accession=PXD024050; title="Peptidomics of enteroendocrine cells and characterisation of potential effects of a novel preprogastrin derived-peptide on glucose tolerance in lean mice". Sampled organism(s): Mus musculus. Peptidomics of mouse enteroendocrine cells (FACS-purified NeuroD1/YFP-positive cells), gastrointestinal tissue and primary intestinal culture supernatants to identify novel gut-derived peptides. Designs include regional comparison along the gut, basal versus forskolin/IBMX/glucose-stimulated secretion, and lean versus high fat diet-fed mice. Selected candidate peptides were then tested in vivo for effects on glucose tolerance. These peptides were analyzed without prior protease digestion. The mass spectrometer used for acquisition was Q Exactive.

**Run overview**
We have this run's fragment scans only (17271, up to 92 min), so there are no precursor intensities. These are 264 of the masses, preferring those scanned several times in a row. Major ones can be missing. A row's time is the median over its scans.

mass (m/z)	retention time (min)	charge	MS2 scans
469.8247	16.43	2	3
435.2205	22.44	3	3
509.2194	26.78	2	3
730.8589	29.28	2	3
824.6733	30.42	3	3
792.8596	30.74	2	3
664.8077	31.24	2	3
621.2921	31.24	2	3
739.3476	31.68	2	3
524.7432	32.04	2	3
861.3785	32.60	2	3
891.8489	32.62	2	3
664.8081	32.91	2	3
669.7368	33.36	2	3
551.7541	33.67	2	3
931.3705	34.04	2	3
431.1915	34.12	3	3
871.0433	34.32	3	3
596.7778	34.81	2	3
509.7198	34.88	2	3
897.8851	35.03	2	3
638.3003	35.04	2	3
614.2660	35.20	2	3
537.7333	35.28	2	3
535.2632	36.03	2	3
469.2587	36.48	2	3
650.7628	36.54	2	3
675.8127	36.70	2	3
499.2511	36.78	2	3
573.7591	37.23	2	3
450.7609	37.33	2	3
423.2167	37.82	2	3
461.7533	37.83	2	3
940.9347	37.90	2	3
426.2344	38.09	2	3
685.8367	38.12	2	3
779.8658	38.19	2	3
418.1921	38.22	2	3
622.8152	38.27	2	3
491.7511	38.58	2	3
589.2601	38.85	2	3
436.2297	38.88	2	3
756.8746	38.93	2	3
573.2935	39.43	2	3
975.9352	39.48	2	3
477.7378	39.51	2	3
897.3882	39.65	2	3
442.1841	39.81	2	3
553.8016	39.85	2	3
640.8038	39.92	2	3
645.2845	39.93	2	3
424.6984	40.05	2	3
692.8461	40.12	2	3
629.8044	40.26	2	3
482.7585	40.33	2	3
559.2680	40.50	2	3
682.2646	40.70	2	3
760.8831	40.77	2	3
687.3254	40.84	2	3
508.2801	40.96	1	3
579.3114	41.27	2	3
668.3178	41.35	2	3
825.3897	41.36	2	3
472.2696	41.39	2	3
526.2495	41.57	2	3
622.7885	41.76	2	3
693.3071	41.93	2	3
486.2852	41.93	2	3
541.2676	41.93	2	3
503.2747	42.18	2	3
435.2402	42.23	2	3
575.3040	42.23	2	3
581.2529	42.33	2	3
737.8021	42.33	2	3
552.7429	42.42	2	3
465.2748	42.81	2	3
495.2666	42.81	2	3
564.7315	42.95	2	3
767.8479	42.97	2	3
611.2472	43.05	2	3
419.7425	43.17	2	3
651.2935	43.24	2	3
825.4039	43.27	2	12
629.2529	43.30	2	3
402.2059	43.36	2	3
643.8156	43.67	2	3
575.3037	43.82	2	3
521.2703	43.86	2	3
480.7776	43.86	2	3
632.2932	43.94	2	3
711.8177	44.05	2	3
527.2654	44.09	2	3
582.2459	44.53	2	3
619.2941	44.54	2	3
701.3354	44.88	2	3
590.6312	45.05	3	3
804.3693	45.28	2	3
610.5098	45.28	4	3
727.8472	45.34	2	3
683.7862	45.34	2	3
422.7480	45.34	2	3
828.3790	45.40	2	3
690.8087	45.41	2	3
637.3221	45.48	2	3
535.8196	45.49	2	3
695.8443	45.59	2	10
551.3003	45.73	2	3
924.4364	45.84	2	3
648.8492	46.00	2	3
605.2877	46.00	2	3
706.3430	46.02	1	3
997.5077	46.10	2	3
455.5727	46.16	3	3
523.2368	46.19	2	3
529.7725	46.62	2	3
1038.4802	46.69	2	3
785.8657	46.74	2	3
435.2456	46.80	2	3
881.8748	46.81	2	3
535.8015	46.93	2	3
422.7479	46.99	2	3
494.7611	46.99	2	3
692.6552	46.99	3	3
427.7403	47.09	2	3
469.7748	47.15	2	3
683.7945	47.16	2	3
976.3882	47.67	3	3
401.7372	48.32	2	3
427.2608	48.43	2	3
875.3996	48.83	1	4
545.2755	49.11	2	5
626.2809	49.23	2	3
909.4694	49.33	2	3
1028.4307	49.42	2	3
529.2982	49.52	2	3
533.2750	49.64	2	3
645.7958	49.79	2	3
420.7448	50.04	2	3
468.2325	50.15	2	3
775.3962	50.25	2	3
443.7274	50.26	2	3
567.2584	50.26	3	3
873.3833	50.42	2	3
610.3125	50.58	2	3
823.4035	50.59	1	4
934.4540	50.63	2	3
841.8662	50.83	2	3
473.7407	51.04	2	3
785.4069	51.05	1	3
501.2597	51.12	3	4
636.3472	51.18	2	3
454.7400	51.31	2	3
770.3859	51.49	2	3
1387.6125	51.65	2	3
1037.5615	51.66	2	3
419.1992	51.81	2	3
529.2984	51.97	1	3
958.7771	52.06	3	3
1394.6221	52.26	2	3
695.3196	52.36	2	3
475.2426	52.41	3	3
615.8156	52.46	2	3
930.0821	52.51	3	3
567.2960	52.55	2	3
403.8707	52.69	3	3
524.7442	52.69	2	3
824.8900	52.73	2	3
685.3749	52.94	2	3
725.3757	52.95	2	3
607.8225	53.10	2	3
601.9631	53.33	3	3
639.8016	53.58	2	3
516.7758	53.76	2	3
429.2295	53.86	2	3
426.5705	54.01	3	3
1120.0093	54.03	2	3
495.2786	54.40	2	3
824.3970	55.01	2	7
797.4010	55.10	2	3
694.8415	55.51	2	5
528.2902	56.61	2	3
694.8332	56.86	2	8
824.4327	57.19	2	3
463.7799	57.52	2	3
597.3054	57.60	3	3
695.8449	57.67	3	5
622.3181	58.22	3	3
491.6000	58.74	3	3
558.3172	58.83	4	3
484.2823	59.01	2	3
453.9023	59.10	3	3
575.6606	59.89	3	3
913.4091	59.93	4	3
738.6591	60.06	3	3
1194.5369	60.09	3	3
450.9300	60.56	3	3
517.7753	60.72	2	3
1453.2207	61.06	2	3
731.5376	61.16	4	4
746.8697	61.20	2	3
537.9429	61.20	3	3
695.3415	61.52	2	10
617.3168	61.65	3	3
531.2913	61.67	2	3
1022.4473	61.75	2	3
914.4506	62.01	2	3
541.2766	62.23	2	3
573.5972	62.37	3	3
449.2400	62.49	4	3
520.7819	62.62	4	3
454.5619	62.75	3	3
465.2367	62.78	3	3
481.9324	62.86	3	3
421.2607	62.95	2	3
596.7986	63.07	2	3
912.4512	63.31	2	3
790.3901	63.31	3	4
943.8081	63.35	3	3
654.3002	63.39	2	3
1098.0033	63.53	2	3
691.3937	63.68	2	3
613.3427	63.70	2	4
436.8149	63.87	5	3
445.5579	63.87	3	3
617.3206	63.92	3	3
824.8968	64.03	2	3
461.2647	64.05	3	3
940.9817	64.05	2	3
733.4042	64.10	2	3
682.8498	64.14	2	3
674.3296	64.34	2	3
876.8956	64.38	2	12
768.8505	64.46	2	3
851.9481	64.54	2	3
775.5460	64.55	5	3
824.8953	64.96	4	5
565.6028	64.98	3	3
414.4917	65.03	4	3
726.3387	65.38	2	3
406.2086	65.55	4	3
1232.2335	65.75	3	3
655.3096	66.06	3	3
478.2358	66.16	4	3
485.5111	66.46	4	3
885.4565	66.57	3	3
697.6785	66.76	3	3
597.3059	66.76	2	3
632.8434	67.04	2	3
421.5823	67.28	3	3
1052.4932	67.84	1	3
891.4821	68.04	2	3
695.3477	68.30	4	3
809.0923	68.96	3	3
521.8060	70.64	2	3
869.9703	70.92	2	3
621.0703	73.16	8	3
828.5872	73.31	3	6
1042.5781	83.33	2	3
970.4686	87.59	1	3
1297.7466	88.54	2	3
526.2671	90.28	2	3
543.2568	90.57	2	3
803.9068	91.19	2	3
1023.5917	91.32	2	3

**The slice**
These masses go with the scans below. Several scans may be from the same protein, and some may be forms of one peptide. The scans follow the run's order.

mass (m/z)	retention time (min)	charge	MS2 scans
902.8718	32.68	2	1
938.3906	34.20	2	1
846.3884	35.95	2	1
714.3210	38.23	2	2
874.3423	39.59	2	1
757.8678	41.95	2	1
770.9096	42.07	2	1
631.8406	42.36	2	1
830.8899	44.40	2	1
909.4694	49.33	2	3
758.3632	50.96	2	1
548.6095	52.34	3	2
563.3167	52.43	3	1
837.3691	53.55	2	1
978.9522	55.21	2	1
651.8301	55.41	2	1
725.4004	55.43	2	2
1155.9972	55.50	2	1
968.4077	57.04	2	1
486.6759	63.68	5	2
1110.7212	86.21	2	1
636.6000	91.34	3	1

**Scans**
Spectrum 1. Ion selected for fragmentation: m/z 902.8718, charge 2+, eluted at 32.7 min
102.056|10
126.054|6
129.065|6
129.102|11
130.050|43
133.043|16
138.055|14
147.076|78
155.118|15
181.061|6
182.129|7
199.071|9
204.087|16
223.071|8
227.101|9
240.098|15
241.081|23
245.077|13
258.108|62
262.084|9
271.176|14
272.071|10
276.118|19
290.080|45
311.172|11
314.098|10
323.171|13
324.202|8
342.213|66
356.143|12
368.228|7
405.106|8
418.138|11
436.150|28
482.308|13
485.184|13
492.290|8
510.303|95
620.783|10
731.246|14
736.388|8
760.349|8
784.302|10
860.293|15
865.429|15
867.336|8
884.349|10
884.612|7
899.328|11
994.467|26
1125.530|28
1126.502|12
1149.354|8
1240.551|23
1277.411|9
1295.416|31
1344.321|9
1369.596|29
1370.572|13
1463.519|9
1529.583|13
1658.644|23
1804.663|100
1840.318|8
Peak annotations: 147.076 y1, 276.118 y2, 436.150 y3, 1295.416 y10, 1463.519 y12, 271.176 b3, 342.213 b4, 510.303 b6, 736.388 b8, 865.429 b9, 994.467 b10, 1125.530 b11, 1240.551 b12, 620.783 b12++, 1369.596 b13, 1658.644 b15, 129.065 y1-H2O, 130.050 y1-NH3, 258.108 y2-H2O, 418.138 y3-H2O, 1277.411 y10-H2O, 182.129 b2-H2O, 324.202 b4-H2O, 492.290 b6-H2O, 482.308 a6, 227.101 int(PE), 245.077 int(DE), 262.084 int(EC(+57.02)-CO), 272.071 int(EC(+57.02)-H2O), 290.080 int(EC(+57.02)), 311.172 int(AAAP), 356.143 int(PEE), 405.106 int(DEC(+57.02)), 485.184 int(PEEE), 102.056 imm(E), 133.043 imm(C(cam))
Peptide: KAAAPAPEEEMDEC(+57.02)EQ (prob. 99%)

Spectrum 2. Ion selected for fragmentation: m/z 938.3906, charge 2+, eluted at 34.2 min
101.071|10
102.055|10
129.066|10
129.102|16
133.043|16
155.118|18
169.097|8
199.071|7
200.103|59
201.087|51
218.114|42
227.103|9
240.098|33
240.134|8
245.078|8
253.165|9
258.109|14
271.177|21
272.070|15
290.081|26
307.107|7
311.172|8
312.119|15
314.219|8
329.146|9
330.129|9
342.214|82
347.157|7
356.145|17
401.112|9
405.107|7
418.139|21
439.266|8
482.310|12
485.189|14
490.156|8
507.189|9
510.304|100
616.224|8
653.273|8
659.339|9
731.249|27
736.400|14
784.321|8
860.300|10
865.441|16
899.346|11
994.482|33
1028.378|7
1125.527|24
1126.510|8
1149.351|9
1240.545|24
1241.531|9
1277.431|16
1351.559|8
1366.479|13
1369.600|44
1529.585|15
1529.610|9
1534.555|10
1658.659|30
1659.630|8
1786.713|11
Relative to scan 1, the neutral mass is about 71.04 Da heavier. Shared peaks include that scan's b6, b8, b9, b10, b11, b12, b13 and b15. Shifted by that mass: scan 1's y1 to 218.114 (y2 here), y2 to 347.157 (y3 here), y3 to 507.189 (y4 here), y10 to 1366.479 (y11 here), y12 to 1534.555 (y13 here).
Peak annotations: 218.114 y2, 347.157 y3, 507.189 y4, 1366.479 y11, 1534.555 y13, 271.177 b3, 342.214 b4, 439.266 b5, 510.304 b6, 736.400 b8, 865.441 b9, 994.482 b10, 1125.527 b11, 1240.545 b12, 1369.600 b13, 1529.610 b14, 1658.659 b15, 1786.713 b16, 200.103 y2-H2O, 201.087 y2-NH3, 329.146 y3-H2O, 330.129 y3-NH3, 490.156 y4-NH3, 1659.630 y15-NH3, 253.165 b3-H2O, 314.219 a4, 482.310 a6, 169.097 int(AP), 227.103 int(PE), 240.098 int(EQ-H2O), 240.134 int(AAP), 245.078 int(DE), 258.109 int(EQ), 272.070 int(EC(+57.02)-H2O), 290.081 int(EC(+57.02)), 311.172 int(AAAP), 356.145 int(PEE), 405.107 int(DEC(+57.02)), 418.139 int(C(+57.02)EQ), 485.189 int(PEEE), 653.273 int(PAPEEE), 101.071 imm(Q), 102.055 imm(E), 133.043 imm(C(cam))
Peptide: KAAAPAPEEEMDEC(+57.02)EQA (prob. 99%)

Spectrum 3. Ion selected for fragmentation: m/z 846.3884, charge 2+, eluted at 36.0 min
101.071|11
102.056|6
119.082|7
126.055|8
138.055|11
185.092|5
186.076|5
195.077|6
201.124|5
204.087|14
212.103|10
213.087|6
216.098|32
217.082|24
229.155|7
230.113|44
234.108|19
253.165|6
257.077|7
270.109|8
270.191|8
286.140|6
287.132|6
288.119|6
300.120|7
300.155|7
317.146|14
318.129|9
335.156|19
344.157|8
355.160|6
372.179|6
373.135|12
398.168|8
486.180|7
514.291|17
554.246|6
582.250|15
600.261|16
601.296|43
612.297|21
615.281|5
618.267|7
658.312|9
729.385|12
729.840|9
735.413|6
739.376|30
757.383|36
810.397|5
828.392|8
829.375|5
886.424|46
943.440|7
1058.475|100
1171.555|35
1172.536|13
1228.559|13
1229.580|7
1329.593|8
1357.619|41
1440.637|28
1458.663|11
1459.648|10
Peak annotations: 234.108 y2, 335.156 y3, 270.191 b2, 601.296 b5, 658.312 b6, 757.383 b7, 886.424 b8, 943.440 b9, 1058.475 b10, 1171.555 b11, 1228.559 b12, 1357.619 b13, 1458.663 b14, 729.840 b14++, 216.098 y2-H2O, 217.082 y2-NH3, 317.146 y3-H2O, 318.129 y3-NH3, 253.165 b2-NH3, 739.376 b7-H2O, 1440.637 b14-H2O, 729.385 a7, 212.103 int(TQ-H2O), 230.113 int(TQ), 270.109 int(GET-H2O), 286.140 int(GVE), 288.119 int(GET), 300.155 int(LGE), 101.071 imm(Q), 102.056 imm(E)
Peptide: LRSEDGVEGDLGETQS (prob. 99%)

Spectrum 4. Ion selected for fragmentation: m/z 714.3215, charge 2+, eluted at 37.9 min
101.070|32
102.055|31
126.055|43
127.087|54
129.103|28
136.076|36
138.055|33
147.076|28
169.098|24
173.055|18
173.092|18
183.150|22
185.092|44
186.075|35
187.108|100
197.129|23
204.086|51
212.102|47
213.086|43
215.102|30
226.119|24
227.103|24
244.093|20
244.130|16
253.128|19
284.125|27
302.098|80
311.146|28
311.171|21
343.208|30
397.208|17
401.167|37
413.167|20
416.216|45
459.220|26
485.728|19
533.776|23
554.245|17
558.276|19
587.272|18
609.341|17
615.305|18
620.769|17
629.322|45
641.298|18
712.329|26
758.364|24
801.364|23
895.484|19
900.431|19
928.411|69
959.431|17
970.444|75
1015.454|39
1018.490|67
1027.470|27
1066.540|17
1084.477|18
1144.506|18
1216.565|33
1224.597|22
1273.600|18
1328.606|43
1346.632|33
Peak annotations: 343.208 y3, 587.272 y5, 801.364 y7, 900.431 y8, 1015.454 y9, 1144.506 y10, 213.086 b2, 284.125 b3, 413.167 b4, 185.092 a2, 102.055 imm(E)
Peptide: DPAEDVDVEDAPR (prob. 90%)
Another precursor seems to contribute: DGEVVSEATQQQH (2+, m/z 714.32): 173.055 b2, 302.098 b3, 401.167 b4, 641.298 y5, 712.329 y6, 928.411 y8, 1027.470 y9

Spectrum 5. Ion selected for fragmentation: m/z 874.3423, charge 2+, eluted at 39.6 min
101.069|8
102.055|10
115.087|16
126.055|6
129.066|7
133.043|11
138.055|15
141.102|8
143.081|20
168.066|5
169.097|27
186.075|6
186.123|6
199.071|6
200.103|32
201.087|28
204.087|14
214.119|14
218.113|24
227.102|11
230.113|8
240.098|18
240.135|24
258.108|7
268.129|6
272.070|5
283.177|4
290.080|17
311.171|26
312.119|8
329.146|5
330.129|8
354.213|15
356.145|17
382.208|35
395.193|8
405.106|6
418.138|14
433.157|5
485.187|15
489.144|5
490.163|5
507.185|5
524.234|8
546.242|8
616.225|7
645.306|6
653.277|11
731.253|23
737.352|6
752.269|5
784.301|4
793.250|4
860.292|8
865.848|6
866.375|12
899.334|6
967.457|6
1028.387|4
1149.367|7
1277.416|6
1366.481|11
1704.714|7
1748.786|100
Relative to scan 2, this peptide measures about 128.10 Da lighter. Shared peaks include that scan's y2, y4 and y11. Moved by the same mass: that scan's b3 to 143.081 (b2 here), b4 to 214.119 (b3 here), b5 to 311.171 (b4 here), b6 to 382.208 (b5 here), b9 to 737.352 (b8 here).
Peak annotations: 218.113 y2, 507.185 y4, 1366.481 y11, 143.081 b2, 214.119 b3, 311.171 b4, 382.208 b5, 737.352 b8, 200.103 y2-H2O, 201.087 y2-NH3, 329.146 y3-H2O, 330.129 y3-NH3, 490.163 y4-NH3, 115.087 a2, 186.123 a3, 283.177 a4, 354.213 a5, 240.135 int(AAP), 356.145 int(PEE), 395.193 int(PAPE), 405.106 int(DEC(+57.02)), 418.138 int(C(+57.02)EQ), 485.187 int(PEEE), 524.234 int(PAPEE), 616.225 int(PEEEM), 653.277 int(PAPEEE), 731.253 int(PEEEMD), 101.069 imm(Q), 102.055 imm(E), 133.043 imm(C(cam))
Peptide: AAAPAPEEEMDEC(+57.02)EQA (prob. 99%)

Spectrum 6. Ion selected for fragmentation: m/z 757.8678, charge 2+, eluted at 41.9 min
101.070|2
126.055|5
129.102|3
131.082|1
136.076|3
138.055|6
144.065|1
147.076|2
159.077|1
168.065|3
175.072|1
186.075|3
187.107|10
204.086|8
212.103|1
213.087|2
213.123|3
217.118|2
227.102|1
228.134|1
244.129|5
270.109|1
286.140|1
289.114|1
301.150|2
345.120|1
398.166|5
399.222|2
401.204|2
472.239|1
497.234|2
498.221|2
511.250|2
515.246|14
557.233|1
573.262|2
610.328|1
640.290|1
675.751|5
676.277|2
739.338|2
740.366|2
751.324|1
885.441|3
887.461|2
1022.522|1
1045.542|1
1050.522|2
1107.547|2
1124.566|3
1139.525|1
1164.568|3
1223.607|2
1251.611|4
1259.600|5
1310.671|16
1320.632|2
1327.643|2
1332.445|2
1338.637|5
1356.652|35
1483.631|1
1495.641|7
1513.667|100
Peak annotations: 751.324 y8, 1259.600 y13, 1356.652 y14, 159.077 b2, 610.328 b6, 1045.542 b11, 175.072 y2-H2O, 289.114 y4-H2O, 573.262 y12-NH3++, 1338.637 y14-H2O, 131.082 a2, 228.134 a3, 136.076 imm(Y)
Peptide: SAPPTRGPPPSYGGSS (prob. 90%)

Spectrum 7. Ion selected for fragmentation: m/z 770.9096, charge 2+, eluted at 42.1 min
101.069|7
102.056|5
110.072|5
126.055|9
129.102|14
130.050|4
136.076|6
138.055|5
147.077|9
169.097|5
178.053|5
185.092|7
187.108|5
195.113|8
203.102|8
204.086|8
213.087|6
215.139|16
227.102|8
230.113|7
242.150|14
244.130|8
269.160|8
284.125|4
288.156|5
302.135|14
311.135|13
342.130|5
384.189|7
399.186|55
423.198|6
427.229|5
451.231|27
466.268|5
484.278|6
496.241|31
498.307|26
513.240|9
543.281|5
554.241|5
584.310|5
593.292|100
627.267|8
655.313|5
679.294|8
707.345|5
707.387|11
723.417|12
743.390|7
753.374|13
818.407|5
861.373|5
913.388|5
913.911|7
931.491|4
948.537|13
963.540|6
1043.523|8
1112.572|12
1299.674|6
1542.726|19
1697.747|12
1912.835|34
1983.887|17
Peak annotations: 302.135 y3, 399.186 y4, 496.241 y5, 593.292 y6, 818.407 y8, 1043.523 y10, 1299.674 y12, 242.150 b2, 498.307 b4, 723.417 b6, 948.537 b8, 284.125 y3-H2O, 931.491 b8-NH3, 451.231 int(QPQP), 102.056 imm(E)
Peptide: LQKQPQPQPPPPEG (prob. 99%)

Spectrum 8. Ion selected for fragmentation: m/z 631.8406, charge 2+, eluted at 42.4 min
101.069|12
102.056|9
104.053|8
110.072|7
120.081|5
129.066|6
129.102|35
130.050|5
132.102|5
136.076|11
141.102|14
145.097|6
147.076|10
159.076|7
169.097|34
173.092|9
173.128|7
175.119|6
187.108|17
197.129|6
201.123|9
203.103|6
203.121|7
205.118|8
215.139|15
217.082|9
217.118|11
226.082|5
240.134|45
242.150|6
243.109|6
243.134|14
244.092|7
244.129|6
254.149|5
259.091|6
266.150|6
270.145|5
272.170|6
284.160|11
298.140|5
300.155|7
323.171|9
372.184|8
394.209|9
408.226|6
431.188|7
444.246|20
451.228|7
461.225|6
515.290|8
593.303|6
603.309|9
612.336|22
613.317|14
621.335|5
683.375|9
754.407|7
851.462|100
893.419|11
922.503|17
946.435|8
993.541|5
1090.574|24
Peak annotations: 444.246 y4, 515.290 y5, 612.336 y6, 683.375 y7, 754.407 y8, 851.462 y9, 922.503 y10, 993.541 y11, 1090.574 y12, 173.092 b2, 270.145 b3, 129.102 y1-H2O, 323.171 b4-H2O, 394.209 b5-H2O, 145.097 a2, 242.150 a3, 240.134 int(APA), 266.150 int(PAP), 298.140 int(PAE), 408.226 int(PAAPA), 102.056 imm(E)
Peptide: TAPAAPAAPAPAEK (prob. 99%)

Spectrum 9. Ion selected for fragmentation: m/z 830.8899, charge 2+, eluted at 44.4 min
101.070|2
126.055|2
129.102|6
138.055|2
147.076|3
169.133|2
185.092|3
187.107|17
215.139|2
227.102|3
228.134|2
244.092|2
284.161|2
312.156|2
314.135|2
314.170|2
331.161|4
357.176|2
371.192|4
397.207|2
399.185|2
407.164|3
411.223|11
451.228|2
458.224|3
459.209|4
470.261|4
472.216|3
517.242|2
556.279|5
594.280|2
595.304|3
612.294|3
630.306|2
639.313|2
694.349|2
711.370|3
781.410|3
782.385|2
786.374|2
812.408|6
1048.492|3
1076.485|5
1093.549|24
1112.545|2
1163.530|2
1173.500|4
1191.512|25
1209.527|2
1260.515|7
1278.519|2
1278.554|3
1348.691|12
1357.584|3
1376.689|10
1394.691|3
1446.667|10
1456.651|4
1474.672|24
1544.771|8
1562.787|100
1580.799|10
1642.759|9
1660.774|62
Peak annotations: 187.107 y2, 284.161 y3, 371.192 y4, 458.224 y5, 228.134 b2, 357.176 b3, 1474.672 b13, 639.313 y7-H2O, 1456.651 b13-H2O, 1660.774 prec, 101.070 imm(Q)
Peptide: INEEHLHMAQSSPAP (prob. 50%); or VSSPQSQSFPSASSPAP (prob. 5%); or something else (prob. 45%)
Another sequence also explains some of the peaks.

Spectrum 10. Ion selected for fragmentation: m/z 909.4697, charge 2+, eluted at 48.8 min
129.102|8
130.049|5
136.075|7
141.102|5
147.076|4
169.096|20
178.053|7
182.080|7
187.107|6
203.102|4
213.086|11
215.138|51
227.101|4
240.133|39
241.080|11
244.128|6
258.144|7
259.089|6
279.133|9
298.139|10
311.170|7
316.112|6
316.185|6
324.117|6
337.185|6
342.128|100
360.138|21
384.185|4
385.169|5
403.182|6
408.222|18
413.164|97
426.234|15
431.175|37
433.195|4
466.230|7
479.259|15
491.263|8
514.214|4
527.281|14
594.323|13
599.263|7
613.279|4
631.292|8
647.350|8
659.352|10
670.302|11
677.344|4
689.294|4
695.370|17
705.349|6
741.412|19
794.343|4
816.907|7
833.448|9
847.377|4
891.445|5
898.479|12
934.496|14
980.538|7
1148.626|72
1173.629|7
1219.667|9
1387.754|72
Peak annotations: 215.138 y2, 316.185 y3, 741.412 y7, 980.538 y10, 1148.626 y12, 1219.667 y13, 1387.754 y15, 130.049 b1, 259.089 b2, 360.138 b3, 431.175 b4, 599.263 b6, 670.302 b7, 241.080 b2-H2O, 342.128 b3-H2O, 413.164 b4-H2O, 403.182 a4, 141.102 int(AP-CO), 169.096 int(AP), 240.133 int(APA), 258.144 int(EK), 298.139 int(PAE), 311.170 int(APAA), 337.185 int(PAAP), 408.222 int(PAAPA), 426.234 int(PAEK), 466.230 int(PAPAE), 479.259 int(PAAPAA), 527.281 int(PAEKT), 594.323 int(PAPAEK)
Peptide: (+42.01)-SETAPAAPAAPAPAEKTPV (prob. 99%)

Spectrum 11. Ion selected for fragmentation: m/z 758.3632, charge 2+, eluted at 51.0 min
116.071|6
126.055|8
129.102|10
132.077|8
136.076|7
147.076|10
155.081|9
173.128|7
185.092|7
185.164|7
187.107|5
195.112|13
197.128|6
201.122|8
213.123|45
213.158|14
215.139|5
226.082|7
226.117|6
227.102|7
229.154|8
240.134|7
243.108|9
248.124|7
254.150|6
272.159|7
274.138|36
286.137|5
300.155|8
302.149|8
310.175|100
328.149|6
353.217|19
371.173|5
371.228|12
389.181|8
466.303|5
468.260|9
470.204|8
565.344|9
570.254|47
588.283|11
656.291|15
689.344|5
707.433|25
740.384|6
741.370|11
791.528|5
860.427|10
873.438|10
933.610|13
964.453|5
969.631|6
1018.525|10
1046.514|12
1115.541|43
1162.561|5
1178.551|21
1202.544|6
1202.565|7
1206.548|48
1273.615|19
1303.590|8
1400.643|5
Peak annotations: 116.071 y1, 213.123 y2, 310.175 y3, 470.204 y4, 860.427 y8, 1273.615 y11, 243.108 b2, 656.291 b5, 1046.514 b9, 1206.548 b10, 1303.590 b11, 1400.643 b12, 195.112 y2-H2O, 226.082 b2-NH3, 1018.525 a9, 1178.551 a10
Peptide: NQPC(+57.02)RPPPVC(+57.02)PPP (prob. 99%)

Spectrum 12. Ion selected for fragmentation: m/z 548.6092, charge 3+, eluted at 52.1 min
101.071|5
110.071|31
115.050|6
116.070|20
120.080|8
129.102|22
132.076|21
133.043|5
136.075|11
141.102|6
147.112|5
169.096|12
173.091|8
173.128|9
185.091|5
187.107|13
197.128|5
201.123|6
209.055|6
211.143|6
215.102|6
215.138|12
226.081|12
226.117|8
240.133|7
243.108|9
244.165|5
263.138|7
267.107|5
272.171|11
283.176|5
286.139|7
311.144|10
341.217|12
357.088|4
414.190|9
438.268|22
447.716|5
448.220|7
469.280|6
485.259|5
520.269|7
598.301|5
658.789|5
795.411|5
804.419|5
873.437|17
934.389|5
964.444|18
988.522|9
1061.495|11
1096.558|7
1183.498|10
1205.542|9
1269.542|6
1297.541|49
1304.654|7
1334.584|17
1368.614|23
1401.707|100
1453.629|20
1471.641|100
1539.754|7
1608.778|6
Compared with scan 11, this peptide measures about 128.09 Da heavier. Shared peaks include that scan's b2. Shifted by that mass: that scan's y1 to 244.165 (y2 here), y2 to 341.217 (y3 here), y3 to 438.268 (y4 here), y4 to 598.301 (y5 here), y8 to 988.522 (y9 here).
Peak annotations: 147.112 y1, 244.165 y2, 341.217 y3, 438.268 y4, 598.301 y5, 988.522 y9, 1304.654 y11, 1401.707 y12, 243.108 b2, 129.102 y1-H2O, 226.081 b2-NH3, 414.190 int(PC(+57.02)R), 101.071 imm(Q), 133.043 imm(C(cam))
Peptide: NQPC(+57.02)RPPPVC(+57.02)PPPK (prob. 99%)

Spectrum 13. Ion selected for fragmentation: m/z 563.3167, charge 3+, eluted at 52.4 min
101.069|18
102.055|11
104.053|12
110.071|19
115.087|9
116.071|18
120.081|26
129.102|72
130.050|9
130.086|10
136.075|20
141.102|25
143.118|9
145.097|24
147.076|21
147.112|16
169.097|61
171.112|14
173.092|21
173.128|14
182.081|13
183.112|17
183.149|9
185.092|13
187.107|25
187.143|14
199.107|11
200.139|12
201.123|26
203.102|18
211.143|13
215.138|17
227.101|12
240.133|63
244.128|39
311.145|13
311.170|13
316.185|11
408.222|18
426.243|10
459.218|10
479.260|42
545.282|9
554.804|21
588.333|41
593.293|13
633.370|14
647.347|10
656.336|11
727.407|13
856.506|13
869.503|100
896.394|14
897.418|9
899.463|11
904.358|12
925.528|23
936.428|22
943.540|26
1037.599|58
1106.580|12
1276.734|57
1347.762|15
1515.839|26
Compared with scan 8, this peptide measures about 425.26 Da heavier. The peaks in common include scan 8's b2. Shifted by that mass: scan 8's y4 to 869.503 (y8 here), y6 to 1037.599 (y10 here), y9 to 1276.734 (y13 here), y10 to 1347.762 (y14 here), y12 to 1515.839 (y16 here).
Peak annotations: 147.112 y1, 869.503 y8, 1037.599 y10, 1276.734 y13, 1347.762 y14, 1515.839 y16, 173.092 b2, 129.102 y1-H2O, 130.086 y1-NH3, 145.097 a2, 240.133 int(APA), 311.170 int(APAA), 408.222 int(PAAPA), 479.260 int(PAAPAA), 102.055 imm(E)
Peptide: TAPAAPAAPAPAEKTPVK (prob. 90%)

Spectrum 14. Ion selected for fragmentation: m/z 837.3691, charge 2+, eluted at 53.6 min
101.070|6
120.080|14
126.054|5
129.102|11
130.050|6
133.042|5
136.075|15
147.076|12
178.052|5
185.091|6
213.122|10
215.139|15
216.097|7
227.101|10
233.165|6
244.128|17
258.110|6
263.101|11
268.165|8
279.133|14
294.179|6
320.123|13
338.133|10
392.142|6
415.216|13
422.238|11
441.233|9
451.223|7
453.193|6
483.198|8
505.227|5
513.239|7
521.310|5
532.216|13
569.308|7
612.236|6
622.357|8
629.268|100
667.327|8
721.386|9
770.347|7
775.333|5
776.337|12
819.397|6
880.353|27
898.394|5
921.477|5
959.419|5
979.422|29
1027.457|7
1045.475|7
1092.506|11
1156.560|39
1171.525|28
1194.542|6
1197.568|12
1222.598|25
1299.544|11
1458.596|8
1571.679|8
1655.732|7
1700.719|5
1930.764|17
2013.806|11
Peak annotations: 147.076 y1, 532.216 y4, 629.268 y5, 776.337 y6, 1197.568 y10, 216.097 b2, 770.347 b7, 1045.475 b9, 130.050 y1-NH3, 258.110 y2-NH3, 612.236 y5-NH3, 1027.457 b9-H2O, 101.070 a1, 294.179 int(PPV), 422.238 int(PPVQ), 483.198 int(PPC(+57.02)Q), 569.308 int(PPVQF), 120.080 imm(F), 133.042 imm(C(cam))
Peptide: QSTC(+57.02)PPVQFPPC(+57.02)QQ (prob. 90%)

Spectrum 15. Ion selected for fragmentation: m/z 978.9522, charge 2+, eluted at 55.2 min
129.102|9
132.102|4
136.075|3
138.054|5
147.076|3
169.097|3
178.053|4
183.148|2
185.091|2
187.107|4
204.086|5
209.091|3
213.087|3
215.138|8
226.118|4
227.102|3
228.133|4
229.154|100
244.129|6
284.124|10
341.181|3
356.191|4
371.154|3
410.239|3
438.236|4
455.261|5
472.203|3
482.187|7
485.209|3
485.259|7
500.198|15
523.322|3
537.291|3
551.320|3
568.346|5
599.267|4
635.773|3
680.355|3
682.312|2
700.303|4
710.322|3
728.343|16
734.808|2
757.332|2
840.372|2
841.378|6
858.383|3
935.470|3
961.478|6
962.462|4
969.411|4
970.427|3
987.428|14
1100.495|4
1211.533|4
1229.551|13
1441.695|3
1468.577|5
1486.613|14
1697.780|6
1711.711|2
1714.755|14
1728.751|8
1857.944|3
Peak annotations: 132.102 y1, 213.087 b2, 341.181 b3, 599.267 b5, 757.332 b7, 858.383 b8, 987.428 b9, 635.773 b12++, 1486.613 b14, 682.312 b6-H2O, 840.372 b8-H2O, 969.411 b9-H2O, 485.209 b9-H2O++, 734.808 b14-H2O++, 185.091 a2, 970.427 prec-NH3++
Peptide: PDKEETGTEPADSEPLEL (prob. 90%)

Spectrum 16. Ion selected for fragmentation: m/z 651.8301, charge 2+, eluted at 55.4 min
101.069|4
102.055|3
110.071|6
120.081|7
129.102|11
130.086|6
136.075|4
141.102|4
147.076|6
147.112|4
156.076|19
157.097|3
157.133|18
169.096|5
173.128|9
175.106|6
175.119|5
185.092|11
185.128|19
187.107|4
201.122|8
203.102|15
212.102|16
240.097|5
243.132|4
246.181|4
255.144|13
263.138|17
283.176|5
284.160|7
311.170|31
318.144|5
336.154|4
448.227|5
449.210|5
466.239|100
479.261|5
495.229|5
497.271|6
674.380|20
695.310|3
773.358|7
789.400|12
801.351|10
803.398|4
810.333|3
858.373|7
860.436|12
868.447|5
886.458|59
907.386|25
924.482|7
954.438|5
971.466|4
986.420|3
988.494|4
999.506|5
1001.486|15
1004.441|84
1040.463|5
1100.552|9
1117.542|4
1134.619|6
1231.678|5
Peak annotations: 175.119 y1, 674.380 y6, 789.400 y7, 886.458 y8, 1001.486 y9, 1100.552 y10, 203.102 b2, 868.447 y8-H2O, 185.092 b2-H2O, 284.160 b3-H2O, 175.106 a2
Peptide: TTVDPDTGIIDR (prob. 99%)
Another precursor seems to contribute: ALLPPDAEGPHGQ (2+, m/z 651.33): 147.076 y1, 185.128 b2, 495.229 y5, 695.310 y7, 810.333 y8, 907.386 y9, 1004.441 y10

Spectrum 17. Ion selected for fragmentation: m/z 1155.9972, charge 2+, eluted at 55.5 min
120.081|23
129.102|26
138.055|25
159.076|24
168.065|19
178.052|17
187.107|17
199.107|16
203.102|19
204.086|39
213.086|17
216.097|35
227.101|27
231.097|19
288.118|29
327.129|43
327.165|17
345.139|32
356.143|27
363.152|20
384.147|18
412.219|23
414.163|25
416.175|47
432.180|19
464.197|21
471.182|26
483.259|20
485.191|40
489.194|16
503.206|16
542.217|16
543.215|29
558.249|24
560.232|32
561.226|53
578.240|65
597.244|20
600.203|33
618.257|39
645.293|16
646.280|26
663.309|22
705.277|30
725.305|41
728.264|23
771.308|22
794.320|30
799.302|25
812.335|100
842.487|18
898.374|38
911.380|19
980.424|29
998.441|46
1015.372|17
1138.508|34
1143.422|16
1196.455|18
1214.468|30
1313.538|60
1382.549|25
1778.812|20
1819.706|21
Peak annotations: 363.152 y4, 464.197 y5, 578.240 y7, 725.305 y8, 812.335 y9, 998.441 y11, 159.076 b2, 288.118 b3, 416.175 b4, 771.308 b7, 1015.372 b9, 1143.422 b10, 1214.468 b11, 1313.538 b12, 216.097 y3-H2O, 345.139 y4-H2O, 503.206 y6-H2O, 560.232 y7-H2O, 794.320 y9-H2O, 980.424 y11-H2O, 1196.455 b11-H2O, 1382.549 b13-H2O, 187.107 int(VS), 199.107 int(PE-CO), 203.102 int(TE-CO), 213.086 int(TE-H2O), 227.101 int(PE), 231.097 int(TE), 356.143 int(PEE), 728.264 int(PEEEDQ), 120.081 imm(F)
Peptide: TGEQPEEEDQAVSVSFGGTEGSA (prob. 99%)

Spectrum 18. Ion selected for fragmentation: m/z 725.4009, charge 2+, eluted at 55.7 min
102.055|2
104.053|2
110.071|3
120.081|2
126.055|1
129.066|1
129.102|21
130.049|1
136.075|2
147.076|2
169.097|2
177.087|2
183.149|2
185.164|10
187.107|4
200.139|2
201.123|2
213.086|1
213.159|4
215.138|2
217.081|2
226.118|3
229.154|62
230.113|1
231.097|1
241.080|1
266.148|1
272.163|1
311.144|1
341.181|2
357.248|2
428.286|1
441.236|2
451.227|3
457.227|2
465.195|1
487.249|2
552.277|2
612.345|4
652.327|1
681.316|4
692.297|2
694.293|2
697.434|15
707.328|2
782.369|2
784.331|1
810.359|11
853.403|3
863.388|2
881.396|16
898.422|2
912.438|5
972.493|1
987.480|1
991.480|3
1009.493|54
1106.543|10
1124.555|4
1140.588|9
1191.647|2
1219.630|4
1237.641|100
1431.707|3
Peak annotations: 229.154 y2, 357.248 y3, 428.286 y4, 972.493 y9, 1140.588 y11, 1237.641 y12, 213.159 b2, 1219.630 y12-H2O, 185.164 a2, 129.066 int(AG), 169.097 int(PA), 200.139 int(AK), 213.086 int(TE-H2O), 226.118 int(PAG), 230.113 int(QT), 231.097 int(TE), 266.148 int(PPA), 451.227 int(PPAGQ), 552.277 int(PPAGQT), 102.055 imm(E)
Peptide: VIPPAGQTEEAKPI (prob. 90%)

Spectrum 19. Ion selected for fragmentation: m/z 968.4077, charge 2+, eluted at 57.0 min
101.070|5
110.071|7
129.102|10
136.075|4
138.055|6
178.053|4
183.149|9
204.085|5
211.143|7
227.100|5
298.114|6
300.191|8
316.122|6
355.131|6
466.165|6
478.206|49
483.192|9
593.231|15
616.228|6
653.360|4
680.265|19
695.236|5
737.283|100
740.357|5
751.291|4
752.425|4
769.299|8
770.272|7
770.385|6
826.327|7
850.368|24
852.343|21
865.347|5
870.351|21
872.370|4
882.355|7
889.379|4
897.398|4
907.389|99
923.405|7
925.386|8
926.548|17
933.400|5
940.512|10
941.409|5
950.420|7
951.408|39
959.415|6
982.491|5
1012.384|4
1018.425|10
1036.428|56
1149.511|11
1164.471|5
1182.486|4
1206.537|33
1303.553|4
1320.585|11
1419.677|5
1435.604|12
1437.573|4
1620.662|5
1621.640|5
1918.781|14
Peak annotations: 478.206 y4, 593.231 y5, 680.265 y6, 737.283 y7, 850.368 y8, 907.389 y9, 1036.428 y10, 1149.511 y11, 1206.537 y12, 1320.585 y13, 1435.604 y14, 316.122 b5, 616.228 b8, 889.379 y9-H2O, 1018.425 y10-H2O, 1303.553 y13-NH3, 298.114 b5-H2O, 355.131 b6-H2O, 483.192 b7-H2O, 770.272 b10-NH3, 882.355 b11-H2O, 1012.384 b12-NH3, 1182.486 b14-NH3, 101.070 imm(Q)
Peptide: GGGGSGQDNGLEGLGSDGRDM (prob. 99%)

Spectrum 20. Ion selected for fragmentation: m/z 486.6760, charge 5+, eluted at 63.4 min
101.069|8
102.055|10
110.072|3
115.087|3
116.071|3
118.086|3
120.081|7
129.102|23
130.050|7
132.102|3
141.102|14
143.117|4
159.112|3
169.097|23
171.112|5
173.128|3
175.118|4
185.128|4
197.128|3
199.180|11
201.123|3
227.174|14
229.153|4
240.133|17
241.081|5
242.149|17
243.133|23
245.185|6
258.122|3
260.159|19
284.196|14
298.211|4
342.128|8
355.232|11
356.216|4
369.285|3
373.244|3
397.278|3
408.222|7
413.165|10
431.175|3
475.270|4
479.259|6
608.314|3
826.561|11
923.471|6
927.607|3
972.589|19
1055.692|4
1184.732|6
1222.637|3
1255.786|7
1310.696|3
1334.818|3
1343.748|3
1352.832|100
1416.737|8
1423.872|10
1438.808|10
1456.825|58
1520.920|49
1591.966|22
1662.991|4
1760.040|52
Against scan 10, this peptide measures about 611.42 Da heavier. Recurring here: scan 10's b1 and b4. Shifted by that mass: that scan's y2 to 826.561 (y7 here), y3 to 927.607 (y8 here), y7 to 1352.832 (y12 here), y10 to 1591.966 (y15 here), y12 to 1760.040 (y17 here).
Peak annotations: 175.118 y1, 826.561 y7, 927.607 y8, 1055.692 y9, 1184.732 y10, 1255.786 y11, 1352.832 y12, 1423.872 y13, 1520.920 y14, 1591.966 y15, 1662.991 y16, 1760.040 y17, 130.050 b1, 431.175 b4, 1334.818 y12-H2O, 241.081 b2-H2O, 342.128 b3-H2O, 413.165 b4-H2O, 102.055 a1, 141.102 int(AP-CO), 169.097 int(AP), 197.128 int(PV), 240.133 int(APA), 408.222 int(PAAPA), 479.259 int(PAAPAA)
Peptide: (+42.01)-SETAPAAPAAPAPAEKTPVKKKAR (prob. 99%)

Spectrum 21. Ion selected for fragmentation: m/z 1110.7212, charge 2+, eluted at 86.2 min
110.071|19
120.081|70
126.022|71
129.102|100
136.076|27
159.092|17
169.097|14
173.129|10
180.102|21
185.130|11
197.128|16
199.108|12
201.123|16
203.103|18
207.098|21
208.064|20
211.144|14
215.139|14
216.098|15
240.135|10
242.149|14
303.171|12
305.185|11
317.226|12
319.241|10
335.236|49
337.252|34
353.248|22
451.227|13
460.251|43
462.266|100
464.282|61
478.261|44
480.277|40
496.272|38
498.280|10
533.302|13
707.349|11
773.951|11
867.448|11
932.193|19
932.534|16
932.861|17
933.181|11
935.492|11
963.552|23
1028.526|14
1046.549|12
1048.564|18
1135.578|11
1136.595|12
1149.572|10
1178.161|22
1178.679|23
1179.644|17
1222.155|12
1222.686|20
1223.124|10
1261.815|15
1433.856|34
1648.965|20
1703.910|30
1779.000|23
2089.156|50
Peak annotations: none made
Peptide: no confident match

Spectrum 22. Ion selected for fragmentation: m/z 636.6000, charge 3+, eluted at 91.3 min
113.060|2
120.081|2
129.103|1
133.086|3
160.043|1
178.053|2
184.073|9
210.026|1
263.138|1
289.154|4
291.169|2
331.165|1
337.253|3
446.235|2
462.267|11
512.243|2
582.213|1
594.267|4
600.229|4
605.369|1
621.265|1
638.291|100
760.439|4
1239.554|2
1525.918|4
Peak annotations: none made
Peptide: none found

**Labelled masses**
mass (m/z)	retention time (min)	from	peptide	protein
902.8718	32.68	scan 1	KAAAPAPEEEMDEC(+57.02)EQ	Eef1g
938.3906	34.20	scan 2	KAAAPAPEEEMDEC(+57.02)EQA	Eef1g
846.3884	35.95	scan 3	LRSEDGVEGDLGETQS	Ahnak
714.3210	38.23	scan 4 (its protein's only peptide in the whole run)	DPAEDVDVEDAPR	Nsd2 (rests on one peptide)
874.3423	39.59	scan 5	AAAPAPEEEMDEC(+57.02)EQA	Eef1g
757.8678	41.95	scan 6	SAPPTRGPPPSYGGSS	Rbmx (or a close relative)
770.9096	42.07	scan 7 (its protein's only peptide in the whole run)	LQKQPQPQPPPPEG	Mars1 (rests on one peptide)
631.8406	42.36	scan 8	TAPAAPAAPAPAEK	H1-4
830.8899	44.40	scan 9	INEEHLHMAQSSPAP (only a guess)	-
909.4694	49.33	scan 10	(+42.01)-SETAPAAPAAPAPAEKTPV	H1-4
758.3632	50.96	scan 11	NQPC(+57.02)RPPPVC(+57.02)PPP	Sprr2a1
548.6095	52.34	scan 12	NQPC(+57.02)RPPPVC(+57.02)PPPK	Sprr2a1
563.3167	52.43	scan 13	TAPAAPAAPAPAEKTPVK	H1-4
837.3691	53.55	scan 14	QSTC(+57.02)PPVQFPPC(+57.02)QQ	Sprr2a1
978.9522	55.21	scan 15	PDKEETGTEPADSEPLEL	-
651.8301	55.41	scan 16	TTVDPDTGIIDR	Mtarc2
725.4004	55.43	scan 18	VIPPAGQTEEAKPI	Hyou1
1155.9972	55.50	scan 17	TGEQPEEEDQAVSVSFGGTEGSA	Defa39
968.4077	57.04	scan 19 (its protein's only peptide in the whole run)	GGGGSGQDNGLEGLGSDGRDM	Snrnp70 (rests on one peptide)
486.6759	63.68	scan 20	(+42.01)-SETAPAAPAAPAPAEKTPVKKKAR	H1-4
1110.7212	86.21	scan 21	not assigned	-
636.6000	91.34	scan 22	not assigned	-

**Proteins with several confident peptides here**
- Scans 1, 2 and 5: 3 peptides of Elongation factor 1-gamma (Eef1g, Q9D8N0). These scans cover residues 253-269 of its 437 residues.
- Scans 8, 10, 13 and 20: 4 peptides of Histone H1.4 (H1-4, P43274). These scans cover residues 2-25 of its 219 residues.
- Scans 11, 12 and 14: 3 peptides of Small proline-rich protein 2A1 (Sprr2a1, Q9CQK8). These scans cover residues 9-22 and 69-82 of its 83 residues.